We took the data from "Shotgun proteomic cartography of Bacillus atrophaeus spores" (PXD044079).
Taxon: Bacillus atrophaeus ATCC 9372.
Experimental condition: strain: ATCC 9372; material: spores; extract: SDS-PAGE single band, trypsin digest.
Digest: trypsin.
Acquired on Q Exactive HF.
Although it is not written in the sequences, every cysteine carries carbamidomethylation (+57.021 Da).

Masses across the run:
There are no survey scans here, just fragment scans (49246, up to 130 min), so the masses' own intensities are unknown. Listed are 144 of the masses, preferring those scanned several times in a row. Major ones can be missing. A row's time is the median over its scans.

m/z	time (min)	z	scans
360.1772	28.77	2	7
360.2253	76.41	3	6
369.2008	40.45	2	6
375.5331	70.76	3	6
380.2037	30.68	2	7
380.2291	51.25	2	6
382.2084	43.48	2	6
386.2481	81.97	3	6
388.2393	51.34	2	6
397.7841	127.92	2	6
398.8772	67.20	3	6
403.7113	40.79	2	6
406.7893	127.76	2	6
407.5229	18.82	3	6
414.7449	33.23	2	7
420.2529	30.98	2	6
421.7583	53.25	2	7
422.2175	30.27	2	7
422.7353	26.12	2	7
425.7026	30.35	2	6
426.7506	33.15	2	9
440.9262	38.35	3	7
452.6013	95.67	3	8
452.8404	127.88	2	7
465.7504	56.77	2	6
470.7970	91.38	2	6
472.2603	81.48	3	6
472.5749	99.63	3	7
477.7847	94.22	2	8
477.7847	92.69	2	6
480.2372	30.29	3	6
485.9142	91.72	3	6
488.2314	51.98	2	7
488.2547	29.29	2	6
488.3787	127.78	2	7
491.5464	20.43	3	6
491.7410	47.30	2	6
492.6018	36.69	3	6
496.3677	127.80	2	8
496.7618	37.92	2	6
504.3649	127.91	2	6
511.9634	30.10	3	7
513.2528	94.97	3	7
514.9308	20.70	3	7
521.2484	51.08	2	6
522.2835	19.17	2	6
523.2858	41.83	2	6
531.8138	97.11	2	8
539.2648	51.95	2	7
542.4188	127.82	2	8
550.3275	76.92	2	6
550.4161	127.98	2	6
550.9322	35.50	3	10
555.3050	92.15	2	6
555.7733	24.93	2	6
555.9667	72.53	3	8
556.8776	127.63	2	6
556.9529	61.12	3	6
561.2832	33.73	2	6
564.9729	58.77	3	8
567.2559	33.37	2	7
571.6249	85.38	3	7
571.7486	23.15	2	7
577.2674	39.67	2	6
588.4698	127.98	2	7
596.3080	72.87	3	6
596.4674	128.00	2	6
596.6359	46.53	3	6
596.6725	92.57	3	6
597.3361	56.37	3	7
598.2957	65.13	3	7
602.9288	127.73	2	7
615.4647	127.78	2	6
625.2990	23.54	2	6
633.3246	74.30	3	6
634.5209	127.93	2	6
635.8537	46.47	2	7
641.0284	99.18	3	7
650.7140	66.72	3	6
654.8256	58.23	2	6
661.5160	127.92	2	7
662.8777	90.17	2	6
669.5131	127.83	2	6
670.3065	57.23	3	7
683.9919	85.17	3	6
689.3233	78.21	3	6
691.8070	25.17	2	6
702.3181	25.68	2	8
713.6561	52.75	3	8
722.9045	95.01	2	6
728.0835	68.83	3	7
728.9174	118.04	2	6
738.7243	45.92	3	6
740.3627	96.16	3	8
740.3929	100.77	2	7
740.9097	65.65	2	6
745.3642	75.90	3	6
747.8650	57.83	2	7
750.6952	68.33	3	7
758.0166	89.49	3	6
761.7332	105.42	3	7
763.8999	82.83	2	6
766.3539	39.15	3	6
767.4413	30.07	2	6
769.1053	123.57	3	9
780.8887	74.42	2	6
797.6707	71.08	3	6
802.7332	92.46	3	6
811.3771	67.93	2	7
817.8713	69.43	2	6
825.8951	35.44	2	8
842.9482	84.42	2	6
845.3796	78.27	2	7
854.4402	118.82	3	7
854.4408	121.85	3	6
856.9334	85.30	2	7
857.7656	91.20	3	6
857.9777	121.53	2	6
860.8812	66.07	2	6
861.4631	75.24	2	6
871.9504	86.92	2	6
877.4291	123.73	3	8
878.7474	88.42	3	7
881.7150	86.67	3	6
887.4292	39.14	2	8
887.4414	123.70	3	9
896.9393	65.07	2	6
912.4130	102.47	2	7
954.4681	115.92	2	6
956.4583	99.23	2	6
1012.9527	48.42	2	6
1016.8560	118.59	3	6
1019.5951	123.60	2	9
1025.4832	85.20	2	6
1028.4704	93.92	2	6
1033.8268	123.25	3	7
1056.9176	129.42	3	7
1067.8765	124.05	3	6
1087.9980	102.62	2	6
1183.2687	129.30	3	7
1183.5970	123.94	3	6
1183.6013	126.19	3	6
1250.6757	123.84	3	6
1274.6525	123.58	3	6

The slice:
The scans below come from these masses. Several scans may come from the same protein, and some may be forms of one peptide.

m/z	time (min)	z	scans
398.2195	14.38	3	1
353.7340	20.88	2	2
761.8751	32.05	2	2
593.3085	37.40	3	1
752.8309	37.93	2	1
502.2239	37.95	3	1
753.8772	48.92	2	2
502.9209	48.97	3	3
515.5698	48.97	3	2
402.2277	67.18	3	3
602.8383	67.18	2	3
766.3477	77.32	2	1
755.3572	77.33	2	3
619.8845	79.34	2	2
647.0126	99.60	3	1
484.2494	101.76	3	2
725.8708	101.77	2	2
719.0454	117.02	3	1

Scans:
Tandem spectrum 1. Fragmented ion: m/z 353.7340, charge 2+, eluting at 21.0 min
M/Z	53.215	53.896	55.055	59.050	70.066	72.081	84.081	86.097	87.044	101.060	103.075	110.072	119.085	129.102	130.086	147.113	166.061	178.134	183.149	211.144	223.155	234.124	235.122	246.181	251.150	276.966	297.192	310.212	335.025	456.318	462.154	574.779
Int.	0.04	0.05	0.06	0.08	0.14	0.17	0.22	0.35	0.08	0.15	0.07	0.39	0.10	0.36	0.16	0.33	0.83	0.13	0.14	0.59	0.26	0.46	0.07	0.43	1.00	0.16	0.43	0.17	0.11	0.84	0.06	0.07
Explained peaks: none
Sequence: no peptide assigned

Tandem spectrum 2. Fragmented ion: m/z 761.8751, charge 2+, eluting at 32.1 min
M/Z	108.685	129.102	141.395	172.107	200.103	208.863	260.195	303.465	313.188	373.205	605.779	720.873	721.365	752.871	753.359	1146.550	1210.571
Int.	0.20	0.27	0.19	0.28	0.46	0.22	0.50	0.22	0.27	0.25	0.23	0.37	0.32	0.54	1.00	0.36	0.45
Explained peaks: 129.102 = y1-H2O+, 172.107 = a2+, 200.103 = b2+, 260.195 = y2+, 313.188 = b3+, 605.779 = y11++, 752.871 = prec-H2O++, 753.359 = prec-NH3++, 1210.571 = y11+
Sequence: QAIGSTDAM(ox)KEDLK
Estimated probability: 60%
Close rivals: anything else - 40%

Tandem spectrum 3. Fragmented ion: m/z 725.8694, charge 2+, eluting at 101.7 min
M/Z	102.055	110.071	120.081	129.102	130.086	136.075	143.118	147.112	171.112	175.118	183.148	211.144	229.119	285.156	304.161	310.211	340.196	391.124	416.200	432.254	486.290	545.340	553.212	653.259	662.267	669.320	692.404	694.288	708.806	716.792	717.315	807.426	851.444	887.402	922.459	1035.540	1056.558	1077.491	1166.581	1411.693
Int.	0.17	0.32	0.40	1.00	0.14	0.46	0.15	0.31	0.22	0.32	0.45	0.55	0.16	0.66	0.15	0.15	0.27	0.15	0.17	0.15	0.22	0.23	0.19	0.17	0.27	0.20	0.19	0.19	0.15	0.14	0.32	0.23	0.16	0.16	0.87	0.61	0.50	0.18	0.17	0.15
Explained peaks: 102.055 = immonium E, 120.081 = immonium F, 143.118 = a2+, 171.112 = b2+, 175.118 = y1+, 229.119 = ID internal, 285.156 = b3+, 304.161 = y2+, 416.200 = b4+, 432.254 = y3+, 545.340 = y4+, 669.320 = y11++, 692.404 = y5+, 807.426 = y6+, 922.459 = y7+, 1035.540 = y8+, 1166.581 = y9+
Sequence: LGNMIDDFLKER
Estimated probability: 99%

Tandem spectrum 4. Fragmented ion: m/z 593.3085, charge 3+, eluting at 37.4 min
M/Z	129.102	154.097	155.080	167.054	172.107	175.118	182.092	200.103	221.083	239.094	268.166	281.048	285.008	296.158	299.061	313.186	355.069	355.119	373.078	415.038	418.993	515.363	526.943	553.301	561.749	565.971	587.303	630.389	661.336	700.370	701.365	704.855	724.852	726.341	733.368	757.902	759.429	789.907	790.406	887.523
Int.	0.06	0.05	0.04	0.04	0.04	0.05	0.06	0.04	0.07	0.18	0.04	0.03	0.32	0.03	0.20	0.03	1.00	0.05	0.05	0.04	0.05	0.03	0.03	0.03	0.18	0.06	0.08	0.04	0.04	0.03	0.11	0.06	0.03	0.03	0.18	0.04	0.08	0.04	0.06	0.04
Explained peaks: 172.107 = a2+, 175.118 = y1+, 182.092 = b2-H2O+, 200.103 = b2+, 296.158 = b3-NH3+, 313.186 = b3+, 515.363 = y4+, 526.943 = y14+++, 553.301 = y9++, 587.303 = prec-H2O+++, 630.389 = y5+, 661.336 = y11++, 701.365 = y13-CH4SO++, 704.855 = y12++, 724.852 = y13-NH3++, 726.341 = b8-H2O+, 733.368 = y13++, 757.902 = y14-CH4SO++, 759.429 = y6+, 789.907 = y14++, 790.406 = y14++ M+1, 887.523 = y7+
Sequence: QAIGSTDAM(ox)KEDLKVR
Estimated probability: 99%

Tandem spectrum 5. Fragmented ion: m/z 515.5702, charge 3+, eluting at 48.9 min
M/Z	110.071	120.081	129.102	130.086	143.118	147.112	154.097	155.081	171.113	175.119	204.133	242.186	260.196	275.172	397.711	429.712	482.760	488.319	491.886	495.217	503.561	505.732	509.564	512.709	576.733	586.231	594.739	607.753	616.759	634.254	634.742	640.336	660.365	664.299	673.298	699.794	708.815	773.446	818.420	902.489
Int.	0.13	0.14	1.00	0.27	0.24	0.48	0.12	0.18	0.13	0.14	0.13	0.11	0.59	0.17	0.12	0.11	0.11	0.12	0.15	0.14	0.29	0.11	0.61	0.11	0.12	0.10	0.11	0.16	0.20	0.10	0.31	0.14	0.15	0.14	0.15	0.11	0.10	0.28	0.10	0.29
Explained peaks: 129.102 = y1-H2O+, 130.086 = y1-NH3+, 143.118 = IG-CO internal, 147.112 = y1+, 171.113 = IG internal, 242.186 = y2-H2O+, 260.196 = y2+, 509.564 = prec-H2O+++, 512.709 = b10-NH3++, 576.733 = b11-H2O++, 607.753 = y11-H2O++, 616.759 = y11++, 634.254 = b12-H2O++, 634.742 = b12-NH3++, 664.299 = y12-H2O++, 673.298 = y12++, 699.794 = b13++, 708.815 = y13++
Sequence: QAIGSTDAMKEDLK, carrying a calcium ion in place of two protons (+37.947 Da) at an undetermined site
Estimated probability: 40%
Close rivals: anything else - 60%

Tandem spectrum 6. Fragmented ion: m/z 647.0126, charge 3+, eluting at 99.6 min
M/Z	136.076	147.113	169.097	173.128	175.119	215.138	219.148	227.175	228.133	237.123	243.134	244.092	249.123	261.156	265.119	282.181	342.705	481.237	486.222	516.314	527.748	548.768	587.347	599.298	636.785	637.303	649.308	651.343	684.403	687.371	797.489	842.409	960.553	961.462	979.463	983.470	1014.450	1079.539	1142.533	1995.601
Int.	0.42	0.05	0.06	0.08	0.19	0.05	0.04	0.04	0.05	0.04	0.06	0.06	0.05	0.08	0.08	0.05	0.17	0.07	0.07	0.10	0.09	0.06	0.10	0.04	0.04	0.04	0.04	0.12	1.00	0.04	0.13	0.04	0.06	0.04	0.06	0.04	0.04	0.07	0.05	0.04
Explained peaks: 136.076 = immonium Y, 169.097 = PA internal, 175.119 = y1+, 215.138 = EL-CO internal, 227.175 = LL internal, 243.134 = EL internal, 265.119 = a2+, 282.181 = LPA internal, 342.705 = y6++, 481.237 = b8-H2O++, 516.314 = y4+, 587.347 = y5+, 684.403 = y6+, 797.489 = y7+, 960.553 = y8+, 961.462 = b8-H2O+, 979.463 = b8+, 1142.533 = b9+
Sequence: YEKELSQTYLPALLDR
Estimated probability: 90%

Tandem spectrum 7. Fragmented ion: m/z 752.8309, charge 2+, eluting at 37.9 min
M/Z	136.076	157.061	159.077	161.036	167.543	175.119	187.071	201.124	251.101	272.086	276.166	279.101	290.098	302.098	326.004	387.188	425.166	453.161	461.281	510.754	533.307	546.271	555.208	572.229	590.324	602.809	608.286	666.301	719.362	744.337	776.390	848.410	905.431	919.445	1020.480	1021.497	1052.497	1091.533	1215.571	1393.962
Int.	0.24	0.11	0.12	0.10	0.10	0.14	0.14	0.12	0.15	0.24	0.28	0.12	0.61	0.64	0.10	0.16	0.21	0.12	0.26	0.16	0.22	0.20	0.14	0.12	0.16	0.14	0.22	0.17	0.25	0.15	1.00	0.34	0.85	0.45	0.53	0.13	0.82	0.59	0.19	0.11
Explained peaks: 136.076 = immonium Y, 157.061 = b2-H2O+, 159.077 = EG-CO internal, 175.119 = y1+, 187.071 = EG internal, 272.086 = b3-H2O+, 276.166 = y2+, 290.098 = b3+, 425.166 = a4+, 453.161 = b4+, 461.281 = y4+, 555.208 = DYFE internal, 590.324 = y5+, 608.286 = y10++, 719.362 = y6+, 776.390 = y7+, 905.431 = y8+, 1052.497 = y9+, 1215.571 = y10+
Sequence: SSDYFEGEEGKTR
Estimated probability: 99%

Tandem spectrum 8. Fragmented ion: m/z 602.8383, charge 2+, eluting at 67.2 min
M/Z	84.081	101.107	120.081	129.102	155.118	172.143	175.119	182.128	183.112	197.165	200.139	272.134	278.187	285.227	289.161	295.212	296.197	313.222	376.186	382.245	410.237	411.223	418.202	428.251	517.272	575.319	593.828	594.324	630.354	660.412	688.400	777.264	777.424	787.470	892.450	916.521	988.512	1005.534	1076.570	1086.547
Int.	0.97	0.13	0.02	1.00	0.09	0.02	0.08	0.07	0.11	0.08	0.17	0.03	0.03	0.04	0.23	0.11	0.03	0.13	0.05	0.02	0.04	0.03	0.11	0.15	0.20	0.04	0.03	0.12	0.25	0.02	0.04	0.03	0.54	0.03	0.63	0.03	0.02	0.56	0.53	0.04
Explained peaks: 84.081 = immonium K-NH3, 101.107 = a1+, 120.081 = immonium F, 172.143 = a2+, 175.119 = y1+, 182.128 = b2-H2O+, 183.112 = b2-NH3+, 200.139 = b2+, 272.134 = y2-NH3+, 285.227 = a3+, 289.161 = y2+, 295.212 = b3-H2O+, 296.197 = b3-NH3+, 313.222 = b3+, 376.186 = IDF internal, 410.237 = b4-H2O+, 411.223 = b4-NH3+, 418.202 = y3+, 428.251 = b4+, 517.272 = y4+, 575.319 = b5+, 593.828 = prec-H2O++, 594.324 = prec-NH3++, 630.354 = y5+, 688.400 = b6+, 777.424 = y6+, 787.470 = b7+, 892.450 = y7+, 916.521 = b8+, 988.512 = y8-NH3+, 1005.534 = y8+, 1076.570 = y9+
Sequence: KAIDFLVENR
Estimated probability: 99%

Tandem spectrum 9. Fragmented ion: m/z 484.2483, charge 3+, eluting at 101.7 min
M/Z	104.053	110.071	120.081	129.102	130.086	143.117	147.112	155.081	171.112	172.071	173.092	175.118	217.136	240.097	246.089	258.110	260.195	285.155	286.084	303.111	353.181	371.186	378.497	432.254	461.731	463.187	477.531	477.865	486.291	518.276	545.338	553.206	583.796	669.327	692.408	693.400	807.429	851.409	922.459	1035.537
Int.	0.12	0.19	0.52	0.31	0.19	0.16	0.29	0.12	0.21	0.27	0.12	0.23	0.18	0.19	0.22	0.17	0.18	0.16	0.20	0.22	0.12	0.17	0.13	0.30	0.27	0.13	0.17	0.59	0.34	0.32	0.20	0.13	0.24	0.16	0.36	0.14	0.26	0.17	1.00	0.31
Same neutral mass as scan 3, at another charge and at about the same time. Recurring here: that scan's y1+, y3+, y4+, y5+, y6+, y7+, y8+ and y11++.
Explained peaks: 104.053 = immonium M, 120.081 = immonium F, 143.117 = a2+, 171.112 = b2+, 172.071 = GN internal, 175.118 = y1+, 246.089 = NM internal, 285.155 = b3+, 303.111 = GNM internal, 432.254 = y3+, 461.731 = y7++, 518.276 = y8++, 545.338 = y4+, 583.796 = y9++, 669.327 = y11++, 692.408 = y5+, 807.429 = y6+, 922.459 = y7+, 1035.537 = y8+
Sequence: LGNMIDDFLKER
Estimated probability: 99%

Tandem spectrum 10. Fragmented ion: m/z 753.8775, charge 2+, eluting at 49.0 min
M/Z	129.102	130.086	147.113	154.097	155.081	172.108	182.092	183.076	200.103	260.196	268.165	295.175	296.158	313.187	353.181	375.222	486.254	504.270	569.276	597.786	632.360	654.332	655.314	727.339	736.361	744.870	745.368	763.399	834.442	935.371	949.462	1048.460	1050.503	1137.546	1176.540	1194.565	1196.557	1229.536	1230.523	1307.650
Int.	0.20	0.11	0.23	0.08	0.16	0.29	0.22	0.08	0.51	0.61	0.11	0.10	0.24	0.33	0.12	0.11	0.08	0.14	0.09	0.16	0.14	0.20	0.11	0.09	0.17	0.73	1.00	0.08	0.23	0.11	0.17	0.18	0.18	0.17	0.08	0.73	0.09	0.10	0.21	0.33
Compared with scan 4, the neutral mass is about 271.16 Da lighter. Shared peaks include scan 4's b2+ and b3+. Moved by the same mass, divided by the ion's charge: that scan's y12++ to 569.276 (y10++ here), y13++ to 597.786 (y11++ here), y14++ to 654.332 (y12++ here).
Explained peaks: 129.102 = y1-H2O+, 130.086 = y1-NH3+, 147.113 = y1+, 172.108 = a2+, 182.092 = b2-H2O+, 183.076 = b2-NH3+, 200.103 = b2+, 260.196 = y2+, 295.175 = b3-H2O+, 296.158 = b3-NH3+, 313.187 = b3+, 353.181 = b4-NH3+, 375.222 = y3+, 486.254 = y4-H2O+, 504.270 = y4+, 569.276 = y10++, 597.786 = y11++, 632.360 = y5+, 654.332 = y12++, 744.870 = prec-H2O++, 745.368 = prec-NH3++, 763.399 = y6+, 834.442 = y7+, 949.462 = y8+, 1050.503 = y9+, 1137.546 = y10+, 1194.565 = y11+, 1229.536 = b12-H2O+, 1230.523 = b12-NH3+, 1307.650 = y12+
Sequence: QAIGSTDAMKEDLK
Estimated probability: 99%

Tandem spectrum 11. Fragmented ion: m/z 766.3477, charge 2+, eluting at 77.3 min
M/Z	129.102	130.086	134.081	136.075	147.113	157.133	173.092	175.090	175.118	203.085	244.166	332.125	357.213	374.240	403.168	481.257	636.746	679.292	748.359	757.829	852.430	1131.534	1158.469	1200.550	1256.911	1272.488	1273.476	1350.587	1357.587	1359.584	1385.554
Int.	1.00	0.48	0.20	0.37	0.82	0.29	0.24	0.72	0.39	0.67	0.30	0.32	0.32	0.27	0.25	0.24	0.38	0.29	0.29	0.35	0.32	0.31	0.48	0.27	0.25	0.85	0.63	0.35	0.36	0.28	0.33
Explained peaks: 129.102 = y1-H2O+, 130.086 = y1-NH3+, 136.075 = immonium Y, 147.113 = y1+, 175.090 = a2+, 203.085 = b2+, 332.125 = b3+, 357.213 = y3-NH3+, 374.240 = y3+, 403.168 = b4+, 757.829 = prec-NH3++, 852.430 = y7+, 1158.469 = b10+, 1200.550 = y10+, 1272.488 = b11+
Sequence: MAEAYNMPVENIK and a sodium ion in place of a proton (+21.982 Da), position not fixed by the fragments
Estimated probability: 90%

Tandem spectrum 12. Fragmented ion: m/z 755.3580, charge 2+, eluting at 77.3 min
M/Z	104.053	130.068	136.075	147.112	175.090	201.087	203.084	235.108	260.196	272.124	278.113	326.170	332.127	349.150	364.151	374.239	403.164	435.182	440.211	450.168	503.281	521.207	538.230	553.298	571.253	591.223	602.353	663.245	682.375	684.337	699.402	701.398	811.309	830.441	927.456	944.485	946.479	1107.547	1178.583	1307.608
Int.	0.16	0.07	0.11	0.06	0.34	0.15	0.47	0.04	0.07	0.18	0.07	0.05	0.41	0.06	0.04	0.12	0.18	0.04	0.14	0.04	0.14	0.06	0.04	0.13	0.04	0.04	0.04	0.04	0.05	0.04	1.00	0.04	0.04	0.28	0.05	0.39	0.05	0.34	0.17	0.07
Against scan 11, this peptide measures about 21.98 Da lighter. Shared peaks include scan 11's b2+, b3+, b4+, y1+ and y3+. Shifted by that mass: that scan's y7+ to 830.441, y10+ to 1178.583.
Explained peaks: 104.053 = immonium M, 136.075 = immonium Y, 147.112 = y1+, 175.090 = a2+, 201.087 = AE internal, 203.084 = b2+, 235.108 = AY internal, 260.196 = y2+, 272.124 = AEA internal, 278.113 = YN internal, 326.170 = PVE internal, 332.127 = b3+, 349.150 = AYN internal, 364.151 = EAY internal, 374.239 = y3+, 403.164 = b4+, 440.211 = PVEN internal, 503.281 = y4+, 553.298 = PVENI internal, 602.353 = y5+, 663.245 = b6-NH3+, 682.375 = y6-NH3+, 699.402 = y6+, 811.309 = b7+, 830.441 = y7+, 927.456 = y8-NH3+, 944.485 = y8+, 1107.547 = y9+, 1178.583 = y10+
Sequence: MAEAYNMPVENIK
Estimated probability: 99%

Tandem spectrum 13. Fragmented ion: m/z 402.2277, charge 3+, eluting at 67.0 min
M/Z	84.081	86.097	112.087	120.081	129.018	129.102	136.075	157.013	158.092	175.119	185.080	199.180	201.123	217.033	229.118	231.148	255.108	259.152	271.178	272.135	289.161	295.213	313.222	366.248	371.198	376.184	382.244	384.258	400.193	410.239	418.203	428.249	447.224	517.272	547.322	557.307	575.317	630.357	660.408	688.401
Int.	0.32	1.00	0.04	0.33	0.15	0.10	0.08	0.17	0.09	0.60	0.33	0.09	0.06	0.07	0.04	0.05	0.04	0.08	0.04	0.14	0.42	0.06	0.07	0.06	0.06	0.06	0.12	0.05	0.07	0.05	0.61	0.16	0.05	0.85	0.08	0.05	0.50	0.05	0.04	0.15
The same neutral mass as scan 8, at another charge and at about the same time. Shared peaks include scan 8's b4+, b5+, b6+, y1+, y2+, y3+, y4+ and y5+.
Explained peaks: 84.081 = immonium K-NH3, 86.097 = immonium L/I, 112.087 = immonium R-NH3, 120.081 = immonium F, 158.092 = y1-NH3+, 175.119 = y1+, 201.123 = ID-CO internal, 229.118 = ID internal, 272.135 = y2-NH3+, 289.161 = y2+, 295.213 = b3-H2O+, 313.222 = b3+, 376.184 = IDF internal, 400.193 = y3-H2O+, 410.239 = b4-H2O+, 418.203 = y3+, 428.249 = b4+, 447.224 = AIDF internal, 517.272 = y4+, 547.322 = a5+, 557.307 = b5-H2O+, 575.317 = b5+, 630.357 = y5+, 660.408 = a6+, 688.401 = b6+
Sequence: KAIDFLVENR
Estimated probability: 99%

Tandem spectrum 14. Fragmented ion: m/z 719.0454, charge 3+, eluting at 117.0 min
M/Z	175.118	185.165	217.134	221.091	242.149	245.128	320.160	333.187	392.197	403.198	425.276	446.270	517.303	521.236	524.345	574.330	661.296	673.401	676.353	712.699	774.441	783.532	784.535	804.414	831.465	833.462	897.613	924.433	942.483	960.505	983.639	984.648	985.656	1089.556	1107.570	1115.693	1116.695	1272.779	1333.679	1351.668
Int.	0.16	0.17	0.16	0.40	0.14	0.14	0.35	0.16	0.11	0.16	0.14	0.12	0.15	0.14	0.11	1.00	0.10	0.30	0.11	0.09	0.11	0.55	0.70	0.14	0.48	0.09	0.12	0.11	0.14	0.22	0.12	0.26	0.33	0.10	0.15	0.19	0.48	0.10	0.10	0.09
Explained peaks: 175.118 = y1+, 185.165 = a2+, 242.149 = LQ internal, 245.128 = y2-NH3+, 333.187 = y3+, 392.197 = PFF internal, 446.270 = y4+, 517.303 = y5+, 521.236 = PFFE internal, 574.330 = y6+, 673.401 = y7+, 676.353 = y13++, 774.441 = y8+, 804.414 = b8+, 831.465 = y9+, 942.483 = y10-H2O+, 960.505 = y10+, 1089.556 = y11-H2O+, 1107.570 = y11+, 1333.679 = y13-H2O+
Sequence: VLQSFSAAPFFEGTVGALASR
Estimated probability: 99%

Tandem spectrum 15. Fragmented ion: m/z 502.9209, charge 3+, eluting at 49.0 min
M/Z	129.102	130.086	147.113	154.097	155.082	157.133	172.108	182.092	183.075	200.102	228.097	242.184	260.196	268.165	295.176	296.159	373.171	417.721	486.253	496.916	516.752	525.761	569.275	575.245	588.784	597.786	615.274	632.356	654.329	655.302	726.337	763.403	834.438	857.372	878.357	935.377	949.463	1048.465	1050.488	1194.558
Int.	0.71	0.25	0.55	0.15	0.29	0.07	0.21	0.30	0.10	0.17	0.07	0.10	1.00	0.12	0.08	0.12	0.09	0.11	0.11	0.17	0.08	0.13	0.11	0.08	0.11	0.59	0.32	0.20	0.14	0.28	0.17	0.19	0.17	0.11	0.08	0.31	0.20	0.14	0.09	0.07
Same neutral mass as scan 10, at another charge and at about the same time. Recurring here: scan 10's y5+, y6+, y7+, y8+, y10++, y11+, y11++ and y12++.
Explained peaks: 129.102 = y1-H2O+, 130.086 = y1-NH3+, 147.113 = y1+, 172.108 = a2+, 182.092 = b2-H2O+, 183.075 = b2-NH3+, 200.102 = b2+, 242.184 = y2-H2O+, 260.196 = y2+, 295.176 = b3-H2O+, 296.159 = b3-NH3+, 373.171 = KED internal, 417.721 = y7++, 486.253 = y4-H2O+, 496.916 = prec-H2O+++, 516.752 = y9-H2O++, 525.761 = y9++, 569.275 = y10++, 588.784 = y11-H2O++, 597.786 = y11++, 615.274 = b12-H2O++, 632.356 = y5+, 654.329 = y12++, 655.302 = b7-H2O+, 726.337 = b8-H2O+, 763.403 = y6+, 834.438 = y7+, 949.463 = y8+, 1194.558 = y11+
Sequence: QAIGSTDAMKEDLK
Estimated probability: 99%

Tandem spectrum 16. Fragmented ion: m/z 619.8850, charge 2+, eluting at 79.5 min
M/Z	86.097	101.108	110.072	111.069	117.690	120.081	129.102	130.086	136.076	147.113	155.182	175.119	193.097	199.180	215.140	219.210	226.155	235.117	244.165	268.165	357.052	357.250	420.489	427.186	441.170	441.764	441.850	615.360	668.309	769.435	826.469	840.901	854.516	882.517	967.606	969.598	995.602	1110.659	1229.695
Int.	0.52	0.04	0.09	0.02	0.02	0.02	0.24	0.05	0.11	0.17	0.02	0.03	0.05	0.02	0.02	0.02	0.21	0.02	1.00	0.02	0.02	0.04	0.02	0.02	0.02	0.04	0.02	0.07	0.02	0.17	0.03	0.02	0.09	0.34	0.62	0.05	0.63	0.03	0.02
Explained peaks: 86.097 = immonium L/I, 101.108 = immonium K, 120.081 = immonium F, 129.102 = y1-H2O+, 130.086 = y1-NH3+, 147.113 = y1+, 226.155 = y2-H2O+, 244.165 = y2+, 268.165 = PGL internal, 357.250 = y3+, 441.764 = b8++, 615.360 = b5+, 769.435 = b7+, 854.516 = y8-H2O+, 882.517 = b8+, 967.606 = a9+, 995.602 = b9+
Sequence: RIPFTPGLIPK
Estimated probability: 99%

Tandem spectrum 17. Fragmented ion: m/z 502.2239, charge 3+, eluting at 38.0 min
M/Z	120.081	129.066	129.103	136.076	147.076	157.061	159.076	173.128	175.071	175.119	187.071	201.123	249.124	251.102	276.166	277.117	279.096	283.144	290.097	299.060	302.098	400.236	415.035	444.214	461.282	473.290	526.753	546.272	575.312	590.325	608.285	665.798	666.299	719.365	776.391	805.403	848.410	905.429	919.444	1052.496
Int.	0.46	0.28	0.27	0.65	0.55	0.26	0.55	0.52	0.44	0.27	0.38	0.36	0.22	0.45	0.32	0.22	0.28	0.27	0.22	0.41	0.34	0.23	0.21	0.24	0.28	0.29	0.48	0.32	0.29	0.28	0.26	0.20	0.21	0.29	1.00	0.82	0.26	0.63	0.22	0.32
Same neutral mass as scan 7, at another charge and at about the same time. Recurring here: that scan's y2+, y4+, y5+, y6+, y7+, y8+, y9+ and y10++.
Explained peaks: 120.081 = immonium F, 136.076 = immonium Y, 147.076 = a2+, 157.061 = b2-H2O+, 159.076 = EG-CO internal, 175.071 = b2+, 175.119 = y1+, 187.071 = EG internal, 249.124 = FE-CO internal, 251.102 = DY-CO internal, 276.166 = y2+, 277.117 = FE internal, 279.096 = DY internal, 290.097 = b3+, 444.214 = y8-H2O++, 461.282 = y4+, 526.753 = y9++, 590.325 = y5+, 608.285 = y10++, 665.798 = y11++, 666.299 = y11++ M+1, 719.365 = y6+, 776.391 = y7+, 905.429 = y8+, 1052.496 = y9+
Sequence: SSDYFEGEEGKTR
Estimated probability: 99%

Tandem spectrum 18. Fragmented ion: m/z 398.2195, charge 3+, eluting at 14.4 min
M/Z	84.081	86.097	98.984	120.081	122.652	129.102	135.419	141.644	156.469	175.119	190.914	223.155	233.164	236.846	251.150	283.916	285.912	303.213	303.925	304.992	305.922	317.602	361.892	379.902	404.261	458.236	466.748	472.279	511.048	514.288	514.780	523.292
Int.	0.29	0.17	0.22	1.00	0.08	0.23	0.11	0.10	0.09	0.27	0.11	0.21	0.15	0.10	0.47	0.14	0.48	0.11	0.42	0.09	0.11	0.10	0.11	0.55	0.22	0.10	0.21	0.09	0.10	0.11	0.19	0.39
Explained peaks: 84.081 = immonium K-NH3, 86.097 = immonium L/I, 120.081 = immonium F, 175.119 = y1+, 233.164 = a2+, 303.213 = y2+, 404.261 = y3+, 458.236 = y7-NH3++, 466.748 = y7++, 514.288 = y8-H2O++, 514.780 = y8-NH3++, 523.292 = y8++
Sequence: FLRNEETKR
Estimated probability: 99%

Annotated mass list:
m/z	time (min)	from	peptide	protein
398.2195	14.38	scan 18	FLRNEETKR	DUF445 family protein (A0ABM5LUG1)
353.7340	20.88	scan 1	not assigned	-
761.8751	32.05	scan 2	QAIGSTDAM(ox)KEDLK (uncertain)	tig, if the peptide is right
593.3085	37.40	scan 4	QAIGSTDAM(ox)KEDLKVR	tig
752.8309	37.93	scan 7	SSDYFEGEEGKTR	DUF445 family protein (A0ABM5LUG1)
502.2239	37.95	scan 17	SSDYFEGEEGKTR	DUF445 family protein (A0ABM5LUG1)
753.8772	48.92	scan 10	QAIGSTDAMKEDLK	tig
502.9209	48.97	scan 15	QAIGSTDAMKEDLK	tig
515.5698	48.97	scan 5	QAIGSTDAMKEDLK plus a calcium ion in place of two protons (+37.947 Da), site not determined (only a guess)	tig, if the peptide is right
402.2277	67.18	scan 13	KAIDFLVENR	tig
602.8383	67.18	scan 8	KAIDFLVENR	tig
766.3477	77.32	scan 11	MAEAYNMPVENIK + a sodium ion in place of a proton (+21.982 Da) (site open)	tig
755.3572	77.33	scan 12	MAEAYNMPVENIK	tig
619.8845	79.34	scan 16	RIPFTPGLIPK	DUF445 family protein (A0ABM5LUG1)
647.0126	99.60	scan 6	YEKELSQTYLPALLDR	DUF445 family protein (A0ABM5LUG1)
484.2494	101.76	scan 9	LGNMIDDFLKER	DUF445 family protein (A0ABM5LUG1)
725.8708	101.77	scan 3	LGNMIDDFLKER	DUF445 family protein (A0ABM5LUG1)
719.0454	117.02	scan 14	VLQSFSAAPFFEGTVGALASR	DUF445 family protein (A0ABM5LUG1)

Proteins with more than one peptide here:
- Scans 3, 6, 7, 9, 14, 16, 17 and 18: 6 peptides of DUF445 family protein (BATR1942_02515, A0ABM5LUG1). These scans cover residues 42-52, 173-197, 224-232 and 270-306 of its 377 residues.
- Scans 4, 8, 10, 11, 12, 13 and 15: 4 peptides of Trigger factor (tig, A0ABM5LZT8). These scans cover residues 386-424 of its 424 residues. Scans 2 and 5 may belong here too.